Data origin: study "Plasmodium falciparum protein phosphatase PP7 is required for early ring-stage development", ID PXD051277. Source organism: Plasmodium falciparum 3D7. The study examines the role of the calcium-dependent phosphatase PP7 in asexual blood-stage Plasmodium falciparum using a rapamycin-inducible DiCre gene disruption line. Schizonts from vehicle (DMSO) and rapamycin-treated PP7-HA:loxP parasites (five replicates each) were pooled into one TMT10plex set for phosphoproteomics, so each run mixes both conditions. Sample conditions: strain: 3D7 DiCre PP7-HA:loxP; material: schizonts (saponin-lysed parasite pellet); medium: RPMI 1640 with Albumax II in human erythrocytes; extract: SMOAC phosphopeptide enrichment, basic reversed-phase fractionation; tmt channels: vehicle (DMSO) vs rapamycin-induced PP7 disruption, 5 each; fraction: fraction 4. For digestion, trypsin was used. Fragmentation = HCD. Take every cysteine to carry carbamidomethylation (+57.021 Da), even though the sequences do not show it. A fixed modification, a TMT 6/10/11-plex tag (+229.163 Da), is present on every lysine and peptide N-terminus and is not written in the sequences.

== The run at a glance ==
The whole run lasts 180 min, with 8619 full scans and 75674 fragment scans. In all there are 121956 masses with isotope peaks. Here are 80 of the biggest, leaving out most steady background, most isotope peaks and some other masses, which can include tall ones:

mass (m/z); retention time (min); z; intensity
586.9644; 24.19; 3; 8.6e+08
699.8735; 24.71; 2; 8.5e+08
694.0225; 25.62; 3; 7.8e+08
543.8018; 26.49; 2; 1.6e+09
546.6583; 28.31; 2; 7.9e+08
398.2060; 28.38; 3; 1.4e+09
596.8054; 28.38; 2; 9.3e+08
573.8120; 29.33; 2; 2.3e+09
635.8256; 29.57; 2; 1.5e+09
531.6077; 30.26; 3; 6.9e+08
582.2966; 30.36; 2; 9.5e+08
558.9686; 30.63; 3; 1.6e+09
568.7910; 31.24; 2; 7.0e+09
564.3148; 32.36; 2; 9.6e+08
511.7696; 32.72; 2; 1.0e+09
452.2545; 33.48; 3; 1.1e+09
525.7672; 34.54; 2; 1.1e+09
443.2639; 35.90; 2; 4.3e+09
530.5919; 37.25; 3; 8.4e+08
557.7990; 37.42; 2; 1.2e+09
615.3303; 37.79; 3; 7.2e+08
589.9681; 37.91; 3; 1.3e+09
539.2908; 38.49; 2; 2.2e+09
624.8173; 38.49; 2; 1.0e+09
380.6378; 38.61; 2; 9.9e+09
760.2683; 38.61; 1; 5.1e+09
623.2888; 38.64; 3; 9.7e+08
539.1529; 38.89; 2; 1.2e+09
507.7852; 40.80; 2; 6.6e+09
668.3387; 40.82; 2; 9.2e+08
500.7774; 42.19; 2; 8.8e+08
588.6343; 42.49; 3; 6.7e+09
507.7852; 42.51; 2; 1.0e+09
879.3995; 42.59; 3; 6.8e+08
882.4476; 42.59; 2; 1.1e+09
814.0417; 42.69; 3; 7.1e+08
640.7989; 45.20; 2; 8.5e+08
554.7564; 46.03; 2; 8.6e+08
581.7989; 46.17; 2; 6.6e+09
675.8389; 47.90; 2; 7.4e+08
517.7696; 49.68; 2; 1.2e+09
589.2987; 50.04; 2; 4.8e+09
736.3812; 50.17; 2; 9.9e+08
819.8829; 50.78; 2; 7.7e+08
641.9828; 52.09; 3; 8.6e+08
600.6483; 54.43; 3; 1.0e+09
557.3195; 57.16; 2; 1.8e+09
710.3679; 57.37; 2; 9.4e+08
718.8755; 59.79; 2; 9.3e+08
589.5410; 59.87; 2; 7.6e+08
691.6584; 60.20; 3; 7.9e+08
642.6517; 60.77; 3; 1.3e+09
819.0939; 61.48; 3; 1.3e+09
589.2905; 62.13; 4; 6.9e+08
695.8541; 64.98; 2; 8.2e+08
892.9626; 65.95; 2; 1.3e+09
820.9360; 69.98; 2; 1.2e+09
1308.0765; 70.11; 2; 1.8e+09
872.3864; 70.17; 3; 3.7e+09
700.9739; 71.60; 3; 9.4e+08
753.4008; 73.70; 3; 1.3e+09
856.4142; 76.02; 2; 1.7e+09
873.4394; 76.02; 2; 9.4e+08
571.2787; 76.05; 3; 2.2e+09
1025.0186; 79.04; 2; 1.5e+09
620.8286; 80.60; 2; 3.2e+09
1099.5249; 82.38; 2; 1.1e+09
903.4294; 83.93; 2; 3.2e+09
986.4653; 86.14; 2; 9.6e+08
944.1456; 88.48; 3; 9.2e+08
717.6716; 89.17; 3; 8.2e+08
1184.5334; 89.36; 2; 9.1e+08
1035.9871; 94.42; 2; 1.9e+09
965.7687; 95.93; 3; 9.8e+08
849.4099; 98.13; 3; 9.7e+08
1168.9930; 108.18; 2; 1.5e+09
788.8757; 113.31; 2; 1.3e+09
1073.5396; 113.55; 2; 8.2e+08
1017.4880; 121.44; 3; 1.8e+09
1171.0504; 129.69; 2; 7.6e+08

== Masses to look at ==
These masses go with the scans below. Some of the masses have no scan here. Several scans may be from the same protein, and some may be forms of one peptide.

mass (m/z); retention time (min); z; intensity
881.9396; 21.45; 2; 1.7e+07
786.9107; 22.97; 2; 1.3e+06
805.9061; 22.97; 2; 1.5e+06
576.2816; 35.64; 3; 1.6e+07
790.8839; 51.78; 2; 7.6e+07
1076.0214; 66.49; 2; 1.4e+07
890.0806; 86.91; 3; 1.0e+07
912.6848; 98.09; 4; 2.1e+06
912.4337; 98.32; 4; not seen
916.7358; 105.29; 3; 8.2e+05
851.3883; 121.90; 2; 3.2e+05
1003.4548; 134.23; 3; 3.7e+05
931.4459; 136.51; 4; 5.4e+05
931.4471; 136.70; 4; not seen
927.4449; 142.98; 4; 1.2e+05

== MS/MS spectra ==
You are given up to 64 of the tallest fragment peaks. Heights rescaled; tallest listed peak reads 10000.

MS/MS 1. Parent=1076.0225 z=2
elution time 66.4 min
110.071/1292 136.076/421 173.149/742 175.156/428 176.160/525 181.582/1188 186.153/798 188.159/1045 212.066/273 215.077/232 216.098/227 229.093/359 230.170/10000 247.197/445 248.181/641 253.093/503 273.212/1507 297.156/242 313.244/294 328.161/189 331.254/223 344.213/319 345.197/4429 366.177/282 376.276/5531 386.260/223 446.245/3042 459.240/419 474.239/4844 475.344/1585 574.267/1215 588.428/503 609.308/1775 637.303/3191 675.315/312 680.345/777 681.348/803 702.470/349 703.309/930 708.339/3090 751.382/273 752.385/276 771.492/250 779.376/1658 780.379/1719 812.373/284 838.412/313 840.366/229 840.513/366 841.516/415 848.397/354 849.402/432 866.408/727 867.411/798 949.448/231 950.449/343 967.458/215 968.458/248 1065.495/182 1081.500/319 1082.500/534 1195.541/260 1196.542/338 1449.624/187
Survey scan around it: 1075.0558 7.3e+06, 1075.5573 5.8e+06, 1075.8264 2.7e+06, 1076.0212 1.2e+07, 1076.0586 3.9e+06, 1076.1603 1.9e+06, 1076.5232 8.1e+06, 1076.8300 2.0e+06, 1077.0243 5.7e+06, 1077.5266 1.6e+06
Peak annotations: 376.276 -> y1 | 475.344 -> y2 | 588.428 -> y3 | 702.470 -> y4 | 345.197 -> b1 | 474.239 -> b2 | 637.303 -> b3 | 708.339 -> b4 | 779.376 -> b5 | 866.408 -> b6 | 967.458 -> b7 | 1081.500 -> b8 | 1195.541 -> b9 | 771.492 -> y5-98 | 848.397 -> b6-18 | 949.448 -> b7-18 | 446.245 -> a2 | 609.308 -> a3 | 680.345 -> a4 | 751.382 -> a5 | 838.412 -> a6 | 216.098 -> internal TN | 229.093 -> internal NN | 136.076 -> Y immonium | 230.170 -> cleaved tag | 867.411 -> b6 iso1 | 968.458 -> b7 iso1 | 1196.542 -> b9 iso1
Potential peptides:
1) DEYAASTNNSS[+79.9663]NLVK | likely
2) DEYAASTNNS[+79.9663]SNLVK | long shot
Too few site-determining ions to place the modification firmly.

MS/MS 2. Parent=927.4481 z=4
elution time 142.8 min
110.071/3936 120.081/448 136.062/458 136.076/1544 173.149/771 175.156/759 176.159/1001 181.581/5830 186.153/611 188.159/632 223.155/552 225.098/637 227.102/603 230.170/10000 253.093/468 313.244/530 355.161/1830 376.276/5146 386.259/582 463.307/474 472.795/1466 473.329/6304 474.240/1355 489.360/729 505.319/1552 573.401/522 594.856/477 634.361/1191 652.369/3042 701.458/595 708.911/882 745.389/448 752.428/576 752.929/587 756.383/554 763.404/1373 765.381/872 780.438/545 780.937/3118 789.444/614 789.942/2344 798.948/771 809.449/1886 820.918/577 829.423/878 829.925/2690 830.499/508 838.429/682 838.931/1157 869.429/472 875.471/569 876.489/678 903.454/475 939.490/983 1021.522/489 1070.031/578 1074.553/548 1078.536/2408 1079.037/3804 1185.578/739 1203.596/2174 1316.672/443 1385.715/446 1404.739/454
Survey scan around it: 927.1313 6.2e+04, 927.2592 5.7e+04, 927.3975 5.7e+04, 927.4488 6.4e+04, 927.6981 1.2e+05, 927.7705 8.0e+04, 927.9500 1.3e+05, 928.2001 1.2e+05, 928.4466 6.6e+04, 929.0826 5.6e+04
Peak annotations: 376.276 -> y1 | 505.319 -> y2 | 634.361 -> y3 | 763.404 -> y4 | 876.489 -> y5 | 474.240 -> b2 | 472.795 -> b4^2 | 594.856 -> b6^2 | 652.369 -> b7^2 | 708.911 -> b8^2 | 752.428 -> b9^2 | 809.449 -> b10^2 | 939.490 -> b12^2 | 1078.536 -> b14^2 | 1203.596 -> b16^2 | 745.389 -> y4-18 | 1074.553 -> y7-98 | 1316.672 -> y9-98 | 1070.031 -> b14-17^2 | 110.071 -> H immonium | 120.081 -> F immonium | 136.076 -> Y immonium | 230.170 -> cleaved tag | 752.929 -> b9^2 iso1 | 1079.037 -> b14^2 iso1
Potential peptides:
1) EDIKPFDISNMEYDHIES[+79.9663]EIEEEK | very likely
2) EDIKPFDISNMEY[+79.9663]DHIESEIEEEK | long shot
Too few site-determining ions to place the modification firmly.

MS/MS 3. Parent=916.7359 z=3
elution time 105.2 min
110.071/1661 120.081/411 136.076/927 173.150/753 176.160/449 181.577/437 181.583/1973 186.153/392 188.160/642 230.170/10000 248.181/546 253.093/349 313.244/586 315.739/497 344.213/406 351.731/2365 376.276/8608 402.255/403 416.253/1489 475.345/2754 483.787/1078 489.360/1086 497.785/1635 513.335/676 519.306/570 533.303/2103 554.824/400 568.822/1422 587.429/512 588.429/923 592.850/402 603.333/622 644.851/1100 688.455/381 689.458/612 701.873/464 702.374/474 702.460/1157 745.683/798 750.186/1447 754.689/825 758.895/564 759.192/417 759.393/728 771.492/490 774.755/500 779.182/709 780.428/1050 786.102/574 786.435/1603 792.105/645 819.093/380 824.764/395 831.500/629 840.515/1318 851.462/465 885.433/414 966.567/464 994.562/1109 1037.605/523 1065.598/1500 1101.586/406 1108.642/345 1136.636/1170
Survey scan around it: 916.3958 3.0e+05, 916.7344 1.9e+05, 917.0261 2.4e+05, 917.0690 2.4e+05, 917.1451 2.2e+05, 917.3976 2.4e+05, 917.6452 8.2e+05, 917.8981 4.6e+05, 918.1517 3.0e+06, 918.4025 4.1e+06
Peak annotations: 376.276 -> y1 | 475.345 -> y2 | 588.429 -> y3 | 587.429 -> b1 | 702.460 -> b2 | 351.731 -> b2^2 | 831.500 -> b3 | 416.253 -> b3^2 | 994.562 -> b4 | 497.785 -> b4^2 | 1065.598 -> b5 | 533.303 -> b5^2 | 1136.636 -> b6 | 568.822 -> b6^2 | 771.492 -> y5-98 | 851.462 -> y5-18 | 603.333 -> b7-98^2 | 966.567 -> a4 | 1037.605 -> a5 | 1108.642 -> a6 | 136.076 -> Y immonium | 230.170 -> cleaved tag
Potential peptides:
1) KDEYAAS[+79.9663]T[+79.9663]NNS[+79.9663]S[+79.9663]NLVK | near certain

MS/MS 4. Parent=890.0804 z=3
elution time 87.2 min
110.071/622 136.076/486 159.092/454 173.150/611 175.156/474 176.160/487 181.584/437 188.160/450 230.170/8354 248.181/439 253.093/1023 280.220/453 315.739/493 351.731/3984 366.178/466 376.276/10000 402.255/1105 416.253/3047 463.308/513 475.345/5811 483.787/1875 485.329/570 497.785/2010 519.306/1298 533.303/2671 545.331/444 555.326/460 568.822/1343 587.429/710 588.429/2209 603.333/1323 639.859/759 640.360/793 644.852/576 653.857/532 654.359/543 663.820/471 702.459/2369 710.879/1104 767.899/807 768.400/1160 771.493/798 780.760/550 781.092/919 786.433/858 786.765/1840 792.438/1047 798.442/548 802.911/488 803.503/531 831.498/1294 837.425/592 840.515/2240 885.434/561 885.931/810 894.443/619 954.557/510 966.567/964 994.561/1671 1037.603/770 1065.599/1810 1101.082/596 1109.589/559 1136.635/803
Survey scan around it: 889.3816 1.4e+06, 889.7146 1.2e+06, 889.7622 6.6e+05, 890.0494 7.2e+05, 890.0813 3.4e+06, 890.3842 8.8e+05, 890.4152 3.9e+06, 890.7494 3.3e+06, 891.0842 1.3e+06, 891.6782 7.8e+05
Against scan 3, the neutral mass is about 79.97 Da lighter. Shared peaks include scan 3's b4^2, b5, b5^2, b6, b6^2, y1, y2 and y3.
Peak annotations: 376.276 -> y1 | 475.345 -> y2 | 588.429 -> y3 | 587.429 -> b1 | 702.459 -> b2 | 351.731 -> b2^2 | 831.498 -> b3 | 416.253 -> b3^2 | 994.561 -> b4 | 497.785 -> b4^2 | 1065.599 -> b5 | 533.303 -> b5^2 | 1136.635 -> b6 | 568.822 -> b6^2 | 771.493 -> y5-98 | 603.333 -> b7-98^2 | 653.857 -> b8-98^2 | 710.879 -> b9-98^2 | 767.899 -> b10-98^2 | 803.503 -> a3 | 966.567 -> a4 | 1037.603 -> a5 | 136.076 -> Y immonium | 230.170 -> cleaved tag | 654.359 -> b8-98^2 iso1 | 768.400 -> b10-98^2 iso1
Potential peptides:
1) KDEYAAS[+79.9663]TNNS[+79.9663]S[+79.9663]NLVK | very likely

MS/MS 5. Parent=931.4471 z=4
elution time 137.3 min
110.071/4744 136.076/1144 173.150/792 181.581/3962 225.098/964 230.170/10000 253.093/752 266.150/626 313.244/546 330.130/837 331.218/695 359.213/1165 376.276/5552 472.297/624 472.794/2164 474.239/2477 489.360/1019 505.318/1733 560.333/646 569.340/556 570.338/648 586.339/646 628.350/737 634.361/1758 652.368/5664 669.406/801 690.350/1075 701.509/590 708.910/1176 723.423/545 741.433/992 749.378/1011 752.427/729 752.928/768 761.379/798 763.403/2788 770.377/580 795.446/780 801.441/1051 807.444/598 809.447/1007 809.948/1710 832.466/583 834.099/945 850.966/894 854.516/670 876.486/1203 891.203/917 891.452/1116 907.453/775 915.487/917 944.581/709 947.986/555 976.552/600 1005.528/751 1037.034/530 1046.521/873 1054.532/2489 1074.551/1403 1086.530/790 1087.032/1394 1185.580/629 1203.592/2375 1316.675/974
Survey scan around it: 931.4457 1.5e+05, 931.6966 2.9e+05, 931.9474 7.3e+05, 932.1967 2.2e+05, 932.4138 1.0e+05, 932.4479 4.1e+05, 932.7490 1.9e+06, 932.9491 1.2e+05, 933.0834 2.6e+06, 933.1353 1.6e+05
Relative to scan 2, the neutral mass is about 16.00 Da heavier. Shared peaks include that scan's b8^2, b9^2, b10^2, y1, y2, y3, y4 and y5. Moved by the same mass, divided by the ion's charge: that scan's b14^2 to 1086.530.
Peak annotations: 376.276 -> y1 | 505.318 -> y2 | 634.361 -> y3 | 763.403 -> y4 | 876.486 -> y5 | 1005.528 -> y6 | 359.213 -> b1 | 474.239 -> b2 | 944.581 -> b4 | 472.794 -> b4^2 | 652.368 -> b7^2 | 708.910 -> b8^2 | 752.427 -> b9^2 | 809.447 -> b10^2 | 1086.530 -> b14^2 | 770.377 -> b15^3 | 1074.551 -> y7-98 | 1203.592 -> y8-98 | 1316.675 -> y9-98 | 586.339 -> b6-17^2 | 331.218 -> a1 | 225.098 -> internal DH-28 | 253.093 -> internal DH | 110.071 -> H immonium | 136.076 -> Y immonium | 230.170 -> cleaved tag | 752.928 -> b9^2 iso1 | 809.948 -> b10^2 iso1 | 1087.032 -> b14^2 iso1
Potential peptides:
1) EDIKPFDISNM[+15.9949]EYDHIES[+79.9663]EIEEEK | near certain

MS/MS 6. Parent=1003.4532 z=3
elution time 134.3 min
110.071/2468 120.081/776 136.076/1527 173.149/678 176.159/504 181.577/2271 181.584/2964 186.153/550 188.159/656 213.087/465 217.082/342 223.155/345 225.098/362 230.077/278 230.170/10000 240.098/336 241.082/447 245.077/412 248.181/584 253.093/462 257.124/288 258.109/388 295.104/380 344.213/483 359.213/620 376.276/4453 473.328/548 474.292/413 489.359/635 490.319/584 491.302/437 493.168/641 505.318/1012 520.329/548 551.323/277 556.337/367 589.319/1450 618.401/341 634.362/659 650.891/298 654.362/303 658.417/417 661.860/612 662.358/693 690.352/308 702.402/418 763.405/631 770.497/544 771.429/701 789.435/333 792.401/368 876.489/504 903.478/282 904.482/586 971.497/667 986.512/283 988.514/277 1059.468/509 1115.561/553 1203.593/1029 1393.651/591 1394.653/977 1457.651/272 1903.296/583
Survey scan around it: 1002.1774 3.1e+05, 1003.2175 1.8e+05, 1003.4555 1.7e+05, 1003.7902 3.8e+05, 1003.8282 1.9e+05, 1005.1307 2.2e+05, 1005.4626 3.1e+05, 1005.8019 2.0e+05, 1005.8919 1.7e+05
Relative to scan 5, this peptide measures about 714.42 Da lighter. Shared peaks include that scan's y1, y2, y3, y4 and y5.
Peak annotations: 376.276 -> y1 | 505.318 -> y2 | 634.362 -> y3 | 763.405 -> y4 | 876.489 -> y5 | 474.292 -> b2 | 589.319 -> b3 | 702.402 -> b4 | 789.435 -> b5 | 903.478 -> b6 | 1457.651 -> b10 | 1203.593 -> y8-98 | 771.429 -> b5-18 | 986.512 -> b7-64 | 1115.561 -> b8-64 | 1393.651 -> b10-64 | 110.071 -> H immonium | 120.081 -> F immonium | 136.076 -> Y immonium | 230.170 -> cleaved tag | 1394.653 -> b10-64 iso1
Potential peptides:
1) PFDISNM[+15.9949]EYDHIES[+79.9663]EIEEEK | very likely

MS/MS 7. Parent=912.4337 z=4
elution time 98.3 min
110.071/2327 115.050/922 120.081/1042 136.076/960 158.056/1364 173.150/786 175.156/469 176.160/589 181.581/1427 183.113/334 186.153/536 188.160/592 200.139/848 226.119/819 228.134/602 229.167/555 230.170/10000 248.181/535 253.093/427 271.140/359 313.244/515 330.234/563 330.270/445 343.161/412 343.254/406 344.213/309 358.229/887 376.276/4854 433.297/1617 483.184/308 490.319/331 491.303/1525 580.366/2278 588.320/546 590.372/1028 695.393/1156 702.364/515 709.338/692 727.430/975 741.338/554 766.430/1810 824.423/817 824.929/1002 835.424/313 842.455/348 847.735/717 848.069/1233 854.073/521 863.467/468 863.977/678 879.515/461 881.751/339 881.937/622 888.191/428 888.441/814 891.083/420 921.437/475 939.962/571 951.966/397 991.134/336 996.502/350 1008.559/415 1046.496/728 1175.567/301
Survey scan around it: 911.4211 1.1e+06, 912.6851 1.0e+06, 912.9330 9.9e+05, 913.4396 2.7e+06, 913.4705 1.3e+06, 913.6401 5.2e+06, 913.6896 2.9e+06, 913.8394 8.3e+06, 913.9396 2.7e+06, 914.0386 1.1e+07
Peak annotations: 376.276 -> y1 | 433.297 -> y2 | 580.366 -> y3 | 695.393 -> y4 | 766.430 -> y5 | 879.515 -> y6 | 1008.559 -> y7 | 358.229 -> b1 | 588.320 -> b3 | 702.364 -> b4 | 1046.496 -> b7 | 824.423 -> b10^2 | 881.937 -> b11^2 | 330.234 -> a1 | 120.081 -> F immonium | 136.076 -> Y immonium | 230.170 -> cleaved tag | 824.929 -> b10^2 iso1
Potential peptides:
1) QTENTQDKEDDRYS[+79.9663]FQDEIADFGK | likely
2) QTENTQDKEDDRY[+79.9663]SFQDEIADFGK | long shot
Too few site-determining ions to place the modification firmly.

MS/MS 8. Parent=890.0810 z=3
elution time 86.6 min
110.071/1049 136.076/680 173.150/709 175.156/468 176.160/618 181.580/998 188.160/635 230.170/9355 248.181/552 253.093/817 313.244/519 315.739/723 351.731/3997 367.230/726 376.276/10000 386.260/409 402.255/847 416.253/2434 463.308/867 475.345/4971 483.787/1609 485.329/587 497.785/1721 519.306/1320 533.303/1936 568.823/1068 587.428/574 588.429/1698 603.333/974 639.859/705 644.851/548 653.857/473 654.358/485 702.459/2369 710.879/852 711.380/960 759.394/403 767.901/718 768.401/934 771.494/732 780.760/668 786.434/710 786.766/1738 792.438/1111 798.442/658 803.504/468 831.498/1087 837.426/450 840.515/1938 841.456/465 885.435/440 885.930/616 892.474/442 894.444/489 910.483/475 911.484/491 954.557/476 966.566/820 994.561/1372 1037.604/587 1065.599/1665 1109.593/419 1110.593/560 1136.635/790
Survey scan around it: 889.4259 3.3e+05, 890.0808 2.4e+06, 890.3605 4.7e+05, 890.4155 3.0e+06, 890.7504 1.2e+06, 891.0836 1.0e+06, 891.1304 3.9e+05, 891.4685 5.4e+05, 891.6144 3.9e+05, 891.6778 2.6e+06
The same precursor as scan 4. Shared peaks include that scan's b4^2, b5, b5^2, b6, b6^2, y1, y2 and y3.
Peak annotations: 376.276 -> y1 | 475.345 -> y2 | 588.429 -> y3 | 587.428 -> b1 | 702.459 -> b2 | 351.731 -> b2^2 | 831.498 -> b3 | 416.253 -> b3^2 | 994.561 -> b4 | 497.785 -> b4^2 | 1065.599 -> b5 | 533.303 -> b5^2 | 1136.635 -> b6 | 568.823 -> b6^2 | 771.494 -> y5-98 | 603.333 -> b7-98^2 | 653.857 -> b8-98^2 | 710.879 -> b9-98^2 | 767.901 -> b10-98^2 | 803.504 -> a3 | 966.566 -> a4 | 1037.604 -> a5 | 136.076 -> Y immonium | 230.170 -> cleaved tag | 654.358 -> b8-98^2 iso1 | 711.380 -> b9-98^2 iso1 | 768.401 -> b10-98^2 iso1
Potential peptides:
1) KDEYAAS[+79.9663]TNNS[+79.9663]S[+79.9663]NLVK | very likely
2) KDEYAAST[+79.9663]NNS[+79.9663]S[+79.9663]NLVK | long shot
Too few site-determining ions to place the modification firmly.

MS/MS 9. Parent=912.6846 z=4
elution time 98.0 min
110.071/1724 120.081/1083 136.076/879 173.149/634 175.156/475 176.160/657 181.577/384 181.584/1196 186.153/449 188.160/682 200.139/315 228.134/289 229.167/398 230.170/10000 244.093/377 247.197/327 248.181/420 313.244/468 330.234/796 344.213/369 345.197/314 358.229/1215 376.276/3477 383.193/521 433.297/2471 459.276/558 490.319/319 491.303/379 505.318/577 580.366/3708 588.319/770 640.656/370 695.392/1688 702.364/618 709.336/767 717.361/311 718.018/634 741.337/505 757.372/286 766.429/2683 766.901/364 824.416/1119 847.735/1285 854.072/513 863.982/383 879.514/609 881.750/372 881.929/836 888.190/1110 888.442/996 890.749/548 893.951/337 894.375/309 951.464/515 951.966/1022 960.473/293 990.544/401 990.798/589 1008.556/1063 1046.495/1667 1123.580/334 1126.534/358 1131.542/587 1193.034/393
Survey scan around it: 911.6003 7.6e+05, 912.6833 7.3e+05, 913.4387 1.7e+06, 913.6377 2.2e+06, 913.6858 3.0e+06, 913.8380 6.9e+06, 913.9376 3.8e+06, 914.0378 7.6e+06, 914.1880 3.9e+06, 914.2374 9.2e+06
Peak annotations: 376.276 -> y1 | 433.297 -> y2 | 580.366 -> y3 | 695.392 -> y4 | 766.429 -> y5 | 879.514 -> y6 | 1008.556 -> y7 | 1123.580 -> y8 | 358.229 -> b1 | 459.276 -> b2 | 588.319 -> b3 | 702.364 -> b4 | 1046.495 -> b7 | 766.901 -> b9^2 | 824.416 -> b10^2 | 881.929 -> b11^2 | 990.544 -> y7-18 | 893.951 -> y13-98^2 | 951.464 -> b12-17^2 | 330.234 -> a1 | 244.093 -> internal EN | 717.361 -> internal DKED | 120.081 -> F immonium | 136.076 -> Y immonium | 230.170 -> cleaved tag | 951.966 -> b12-17^2 iso1
Potential peptides:
1) QTENTQDKEDDRYS[+79.9663]FQDEIADFGK as its M+1 isotope | near certain

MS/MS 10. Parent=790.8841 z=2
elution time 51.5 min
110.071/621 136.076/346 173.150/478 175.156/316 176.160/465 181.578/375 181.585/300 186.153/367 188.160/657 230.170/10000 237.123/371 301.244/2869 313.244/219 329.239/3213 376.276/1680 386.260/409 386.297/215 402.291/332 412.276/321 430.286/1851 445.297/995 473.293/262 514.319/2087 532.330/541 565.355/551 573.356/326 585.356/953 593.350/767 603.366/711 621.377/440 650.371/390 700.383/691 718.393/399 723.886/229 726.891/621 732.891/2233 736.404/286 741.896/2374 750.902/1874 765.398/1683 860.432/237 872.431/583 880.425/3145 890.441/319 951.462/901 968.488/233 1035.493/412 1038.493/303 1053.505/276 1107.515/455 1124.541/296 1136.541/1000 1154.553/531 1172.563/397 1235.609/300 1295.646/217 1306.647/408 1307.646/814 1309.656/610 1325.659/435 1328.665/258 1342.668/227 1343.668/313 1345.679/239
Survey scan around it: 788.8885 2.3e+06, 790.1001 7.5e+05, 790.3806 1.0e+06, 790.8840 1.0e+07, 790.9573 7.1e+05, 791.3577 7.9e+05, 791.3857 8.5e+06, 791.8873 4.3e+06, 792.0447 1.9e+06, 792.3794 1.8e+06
Peak annotations: 376.276 -> y1 | 329.239 -> b1 | 430.286 -> b2 | 593.350 -> b3 | 650.371 -> b4 | 765.398 -> b5 | 880.425 -> b6 | 951.462 -> b7 | 1038.493 -> b8 | 445.297 -> y2-98 | 532.330 -> y3-98 | 603.366 -> y4-98 | 718.393 -> y5-98 | 890.441 -> y7-98 | 1053.505 -> y8-98 | 1154.553 -> y9-98 | 412.276 -> b2-18 | 1107.515 -> b9-98 | 301.244 -> a1 | 402.291 -> a2 | 565.355 -> a3 | 741.896 -> prec-98^2 | 136.076 -> Y immonium | 230.170 -> cleaved tag
Potential peptides:
1) VTYGDDASS[+79.9663]K | near certain

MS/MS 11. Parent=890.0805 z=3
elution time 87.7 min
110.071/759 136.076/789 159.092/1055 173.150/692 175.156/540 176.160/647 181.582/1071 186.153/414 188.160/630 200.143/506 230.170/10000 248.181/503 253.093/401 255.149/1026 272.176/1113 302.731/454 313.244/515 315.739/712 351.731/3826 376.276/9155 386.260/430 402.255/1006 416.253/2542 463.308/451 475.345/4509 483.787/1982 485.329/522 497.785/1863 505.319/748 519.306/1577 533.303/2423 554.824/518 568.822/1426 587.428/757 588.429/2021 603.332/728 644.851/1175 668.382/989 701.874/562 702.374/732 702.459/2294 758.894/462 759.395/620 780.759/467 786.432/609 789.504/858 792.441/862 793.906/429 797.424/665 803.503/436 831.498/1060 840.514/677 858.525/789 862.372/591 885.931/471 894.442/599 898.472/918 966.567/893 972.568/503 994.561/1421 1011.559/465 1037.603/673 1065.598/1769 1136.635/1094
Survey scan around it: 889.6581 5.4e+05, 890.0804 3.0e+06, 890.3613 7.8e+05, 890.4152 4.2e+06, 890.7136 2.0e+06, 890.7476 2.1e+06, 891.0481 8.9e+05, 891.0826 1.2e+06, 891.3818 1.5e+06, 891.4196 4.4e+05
Same precursor as scan 4. A modification may sit on another residue here, which would move the fragments between the two sites. Recurring here: that scan's b4^2, b5, b5^2, b6, b6^2, y1, y2 and y3.
Peak annotations: 376.276 -> y1 | 475.345 -> y2 | 588.429 -> y3 | 789.504 -> y5 | 587.428 -> b1 | 702.459 -> b2 | 351.731 -> b2^2 | 831.498 -> b3 | 416.253 -> b3^2 | 994.561 -> b4 | 497.785 -> b4^2 | 1065.598 -> b5 | 533.303 -> b5^2 | 1136.635 -> b6 | 568.822 -> b6^2 | 858.525 -> y6-98 | 972.568 -> y7-98 | 603.332 -> b7-98^2 | 803.503 -> a3 | 966.567 -> a4 | 1037.603 -> a5 | 136.076 -> Y immonium | 230.170 -> cleaved tag
Potential peptides:
1) KDEYAAS[+79.9663]T[+79.9663]NNS[+79.9663]SNLVK | very likely
2) KDEYAAS[+79.9663]T[+79.9663]NNSS[+79.9663]NLVK | long shot
Too few site-determining ions to place the modification firmly.

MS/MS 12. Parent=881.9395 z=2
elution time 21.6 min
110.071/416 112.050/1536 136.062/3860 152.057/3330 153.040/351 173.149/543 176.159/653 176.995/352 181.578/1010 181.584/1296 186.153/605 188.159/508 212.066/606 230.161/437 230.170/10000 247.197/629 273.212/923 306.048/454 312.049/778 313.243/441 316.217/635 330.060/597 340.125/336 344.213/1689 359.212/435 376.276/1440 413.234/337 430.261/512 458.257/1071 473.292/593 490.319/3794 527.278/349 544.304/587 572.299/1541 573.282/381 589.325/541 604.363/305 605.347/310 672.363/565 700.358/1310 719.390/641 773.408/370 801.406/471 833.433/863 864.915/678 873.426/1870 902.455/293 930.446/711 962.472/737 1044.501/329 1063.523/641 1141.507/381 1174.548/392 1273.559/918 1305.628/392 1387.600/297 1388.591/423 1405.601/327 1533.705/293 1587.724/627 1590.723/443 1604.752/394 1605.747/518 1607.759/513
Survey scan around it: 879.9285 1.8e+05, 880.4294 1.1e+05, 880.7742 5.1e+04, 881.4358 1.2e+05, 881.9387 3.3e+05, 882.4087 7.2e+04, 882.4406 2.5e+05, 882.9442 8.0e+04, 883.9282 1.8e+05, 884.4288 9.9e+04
Peak annotations: 376.276 -> y1 | 490.319 -> y2 | 605.347 -> y3 | 719.390 -> y4 | 833.433 -> y5 | 962.472 -> y6 | 1063.523 -> y7 | 1305.628 -> y9 | 344.213 -> b1 | 458.257 -> b2 | 572.299 -> b3 | 700.358 -> b4 | 801.406 -> b5 | 930.446 -> b6 | 1044.501 -> b7 | 1273.559 -> b9 | 1387.600 -> b10 | 473.292 -> y2-17 | 1174.548 -> y8-17 | 1141.507 -> b8-17 | 316.217 -> a1 | 430.261 -> a2 | 544.304 -> a3 | 672.363 -> a4 | 773.408 -> a5 | 902.455 -> a6 | 873.426 -> prec-17^2 | 230.170 -> cleaved tag
Potential peptides:
1) NNNQTENNDNK | near certain

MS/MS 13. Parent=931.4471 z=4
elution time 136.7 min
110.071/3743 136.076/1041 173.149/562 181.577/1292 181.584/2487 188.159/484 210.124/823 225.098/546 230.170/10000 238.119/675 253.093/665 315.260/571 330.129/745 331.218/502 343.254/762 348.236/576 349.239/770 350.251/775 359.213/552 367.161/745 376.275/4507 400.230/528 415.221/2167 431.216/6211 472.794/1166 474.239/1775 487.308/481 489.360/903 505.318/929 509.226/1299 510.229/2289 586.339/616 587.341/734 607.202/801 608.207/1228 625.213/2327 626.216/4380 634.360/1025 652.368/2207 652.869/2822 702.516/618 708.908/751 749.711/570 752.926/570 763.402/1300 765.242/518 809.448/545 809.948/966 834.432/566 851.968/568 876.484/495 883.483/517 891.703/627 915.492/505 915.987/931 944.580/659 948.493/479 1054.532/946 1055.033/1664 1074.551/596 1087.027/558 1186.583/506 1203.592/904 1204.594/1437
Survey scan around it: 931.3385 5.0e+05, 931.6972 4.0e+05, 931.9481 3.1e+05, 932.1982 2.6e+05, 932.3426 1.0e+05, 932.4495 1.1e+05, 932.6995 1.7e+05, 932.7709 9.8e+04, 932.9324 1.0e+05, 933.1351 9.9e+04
Same precursor as scan 5. Shared peaks include that scan's b7^2, b8^2, b10^2, y1, y2, y3, y4 and y5.
Peak annotations: 376.275 -> y1 | 505.318 -> y2 | 634.360 -> y3 | 763.402 -> y4 | 876.484 -> y5 | 359.213 -> b1 | 474.239 -> b2 | 944.580 -> b4 | 472.794 -> b4^2 | 652.368 -> b7^2 | 708.908 -> b8^2 | 809.448 -> b10^2 | 487.308 -> y2-18 | 1074.551 -> y7-98 | 1203.592 -> y8-98 | 586.339 -> b6-17^2 | 331.218 -> a1 | 110.071 -> H immonium | 136.076 -> Y immonium | 230.170 -> cleaved tag | 652.869 -> b7^2 iso1 | 809.948 -> b10^2 iso1
Potential peptides:
1) EDIKPFDISNM[+15.9949]EYDHIES[+79.9663]EIEEEK | likely
2) EDIKPFDISNM[+15.9949]EY[+79.9663]DHIESEIEEEK | long shot
Too few site-determining ions to place the modification firmly.

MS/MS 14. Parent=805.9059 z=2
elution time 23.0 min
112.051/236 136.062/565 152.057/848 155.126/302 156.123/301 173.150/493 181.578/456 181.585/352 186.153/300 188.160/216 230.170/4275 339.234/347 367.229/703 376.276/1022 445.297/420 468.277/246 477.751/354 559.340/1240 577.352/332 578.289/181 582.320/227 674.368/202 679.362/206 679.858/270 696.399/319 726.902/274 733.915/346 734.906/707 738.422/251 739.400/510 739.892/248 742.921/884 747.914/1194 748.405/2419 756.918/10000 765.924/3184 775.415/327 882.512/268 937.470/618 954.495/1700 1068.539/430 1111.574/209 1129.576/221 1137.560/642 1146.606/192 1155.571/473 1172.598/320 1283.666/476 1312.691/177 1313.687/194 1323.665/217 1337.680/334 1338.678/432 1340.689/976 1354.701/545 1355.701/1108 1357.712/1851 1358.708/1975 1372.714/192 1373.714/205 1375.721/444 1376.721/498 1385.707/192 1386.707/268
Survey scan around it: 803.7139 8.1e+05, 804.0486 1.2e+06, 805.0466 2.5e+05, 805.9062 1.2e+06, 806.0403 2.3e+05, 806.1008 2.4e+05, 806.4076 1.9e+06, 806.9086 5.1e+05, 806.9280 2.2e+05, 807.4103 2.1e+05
Peak annotations: 376.276 -> y1 | 367.229 -> b1 | 468.277 -> b2 | 582.320 -> b3 | 738.422 -> b4 | 954.495 -> b6 | 477.751 -> b6^2 | 1068.539 -> b7 | 445.297 -> y2-98 | 559.340 -> y3-98 | 674.368 -> y4-98 | 775.415 -> y5-98 | 1146.606 -> y8-98 | 937.470 -> b6-17 | 1137.560 -> b8-98 | 339.234 -> a1 | 756.918 -> prec-98^2 | 230.170 -> cleaved tag
Potential peptides:
1) HTNRTDNS[+79.9663]K | near certain

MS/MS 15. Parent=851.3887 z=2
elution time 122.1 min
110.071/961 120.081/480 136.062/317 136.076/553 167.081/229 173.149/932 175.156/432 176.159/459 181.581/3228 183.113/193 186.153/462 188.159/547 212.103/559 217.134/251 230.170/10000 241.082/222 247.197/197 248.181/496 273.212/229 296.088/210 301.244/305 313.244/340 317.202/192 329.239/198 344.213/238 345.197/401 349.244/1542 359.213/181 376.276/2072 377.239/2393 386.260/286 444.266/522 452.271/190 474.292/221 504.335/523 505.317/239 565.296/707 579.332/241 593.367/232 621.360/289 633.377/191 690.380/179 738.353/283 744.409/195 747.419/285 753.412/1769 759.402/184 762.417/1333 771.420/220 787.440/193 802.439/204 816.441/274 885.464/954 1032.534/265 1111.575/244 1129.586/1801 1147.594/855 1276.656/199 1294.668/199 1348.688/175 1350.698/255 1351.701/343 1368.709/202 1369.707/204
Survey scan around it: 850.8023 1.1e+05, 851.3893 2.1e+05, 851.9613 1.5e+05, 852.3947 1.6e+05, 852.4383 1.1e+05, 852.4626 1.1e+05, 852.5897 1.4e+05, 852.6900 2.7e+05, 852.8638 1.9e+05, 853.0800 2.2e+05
Peak annotations: 376.276 -> y1 | 504.335 -> y2 | 633.377 -> y3 | 747.419 -> y4 | 377.239 -> b1 | 474.292 -> b2 | 621.360 -> b3 | 816.441 -> y5-98 | 690.380 -> b4-98 | 349.244 -> a1 | 593.367 -> a3 | 120.081 -> F immonium | 230.170 -> cleaved tag
Potential peptides:
1) FPFS[+79.9663]S[+79.9663]NEQK | near certain

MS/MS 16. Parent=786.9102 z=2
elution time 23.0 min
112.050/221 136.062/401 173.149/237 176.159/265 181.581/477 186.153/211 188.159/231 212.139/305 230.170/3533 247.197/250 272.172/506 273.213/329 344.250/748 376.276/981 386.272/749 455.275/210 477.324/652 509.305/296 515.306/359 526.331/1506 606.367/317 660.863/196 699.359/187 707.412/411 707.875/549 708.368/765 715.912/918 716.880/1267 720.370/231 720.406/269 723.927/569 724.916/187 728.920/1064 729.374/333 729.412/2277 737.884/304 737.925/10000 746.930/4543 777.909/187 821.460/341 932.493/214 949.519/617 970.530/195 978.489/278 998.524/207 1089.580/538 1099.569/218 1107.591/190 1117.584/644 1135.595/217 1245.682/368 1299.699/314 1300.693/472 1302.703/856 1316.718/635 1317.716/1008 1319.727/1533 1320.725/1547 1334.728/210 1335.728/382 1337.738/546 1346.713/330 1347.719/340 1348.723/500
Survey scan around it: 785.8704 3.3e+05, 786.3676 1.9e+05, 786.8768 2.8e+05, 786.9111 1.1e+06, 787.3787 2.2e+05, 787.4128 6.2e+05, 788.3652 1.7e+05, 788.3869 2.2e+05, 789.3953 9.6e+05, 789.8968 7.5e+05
Peak annotations: 376.276 -> y1 | 477.324 -> y2 | 606.367 -> y3 | 707.412 -> y4 | 821.460 -> y5 | 949.519 -> y6 | 386.272 -> b1 | 932.493 -> y6-17 | 1089.580 -> y8-98 | 526.331 -> b3-98 | 998.524 -> b7-98 | 1099.569 -> b8-98 | 737.925 -> prec-98^2 | 777.909 -> prec-18^2 | 230.170 -> cleaved tag
Potential peptides:
1) RGT[+79.9663]QNTETK | near certain

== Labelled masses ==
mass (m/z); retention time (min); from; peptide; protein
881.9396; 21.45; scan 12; NNNQTENNDNK; Plasmodium RESA N-terminal domain-containing protein (Q8I206)
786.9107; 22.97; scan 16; RGT[+79.9663]QNTETK; Plasmodium RESA N-terminal domain-containing protein (Q8I206)
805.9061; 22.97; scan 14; HTNRTDNS[+79.9663]K; Plasmodium RESA N-terminal domain-containing protein (Q8I206)
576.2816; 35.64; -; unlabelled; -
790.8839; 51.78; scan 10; VTYGDDASS[+79.9663]K; Major facilitator superfamily-related transporter, putative (Q8II64)
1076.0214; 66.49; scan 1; DEYAASTNNSS[+79.9663]NLVK (site uncertain); Major facilitator superfamily-related transporter, putative (Q8II64)
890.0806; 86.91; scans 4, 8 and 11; KDEYAAS[+79.9663]TNNS[+79.9663]S[+79.9663]NLVK; Major facilitator superfamily-related transporter, putative (Q8II64)
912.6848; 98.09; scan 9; QTENTQDKEDDRYS[+79.9663]FQDEIADFGK as its M+1 isotope; Uncharacterized protein (Q8IL01)
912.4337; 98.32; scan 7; QTENTQDKEDDRYS[+79.9663]FQDEIADFGK (site uncertain); Uncharacterized protein (Q8IL01)
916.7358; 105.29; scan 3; KDEYAAS[+79.9663]T[+79.9663]NNS[+79.9663]S[+79.9663]NLVK; Major facilitator superfamily-related transporter, putative (Q8II64)
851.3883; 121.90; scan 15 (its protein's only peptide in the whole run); FPFS[+79.9663]S[+79.9663]NEQK; Uncharacterized protein (O96227) (rests on one peptide)
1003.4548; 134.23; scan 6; PFDISNM[+15.9949]EYDHIES[+79.9663]EIEEEK; Uncharacterized protein (Q8IL01)
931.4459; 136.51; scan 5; EDIKPFDISNM[+15.9949]EYDHIES[+79.9663]EIEEEK; Uncharacterized protein (Q8IL01)
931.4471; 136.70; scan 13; EDIKPFDISNM[+15.9949]EYDHIES[+79.9663]EIEEEK (site uncertain); Uncharacterized protein (Q8IL01)
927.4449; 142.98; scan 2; EDIKPFDISNMEYDHIES[+79.9663]EIEEEK (site uncertain); Uncharacterized protein (Q8IL01)

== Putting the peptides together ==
- Scans 1, 3, 4, 8, 10 and 11: 3 peptides of Major facilitator superfamily-related transporter, putative (PF3D7_1129900, Q8II64). These scans cover residues 385-400 and 600-609 of its 609 residues.
- Scans 2, 5, 6, 7, 9 and 13: 3 peptides of Uncharacterized protein (PF3D7_1447100, Q8IL01). These scans cover residues 52-75 and 103-126 of its 144 residues.
- Scans 12, 14 and 16: 3 peptides of Plasmodium RESA N-terminal domain-containing protein (PF3D7_0402000, Q8I206). These scans cover residues 84-92, 98-108 and 136-144 of its 428 residues.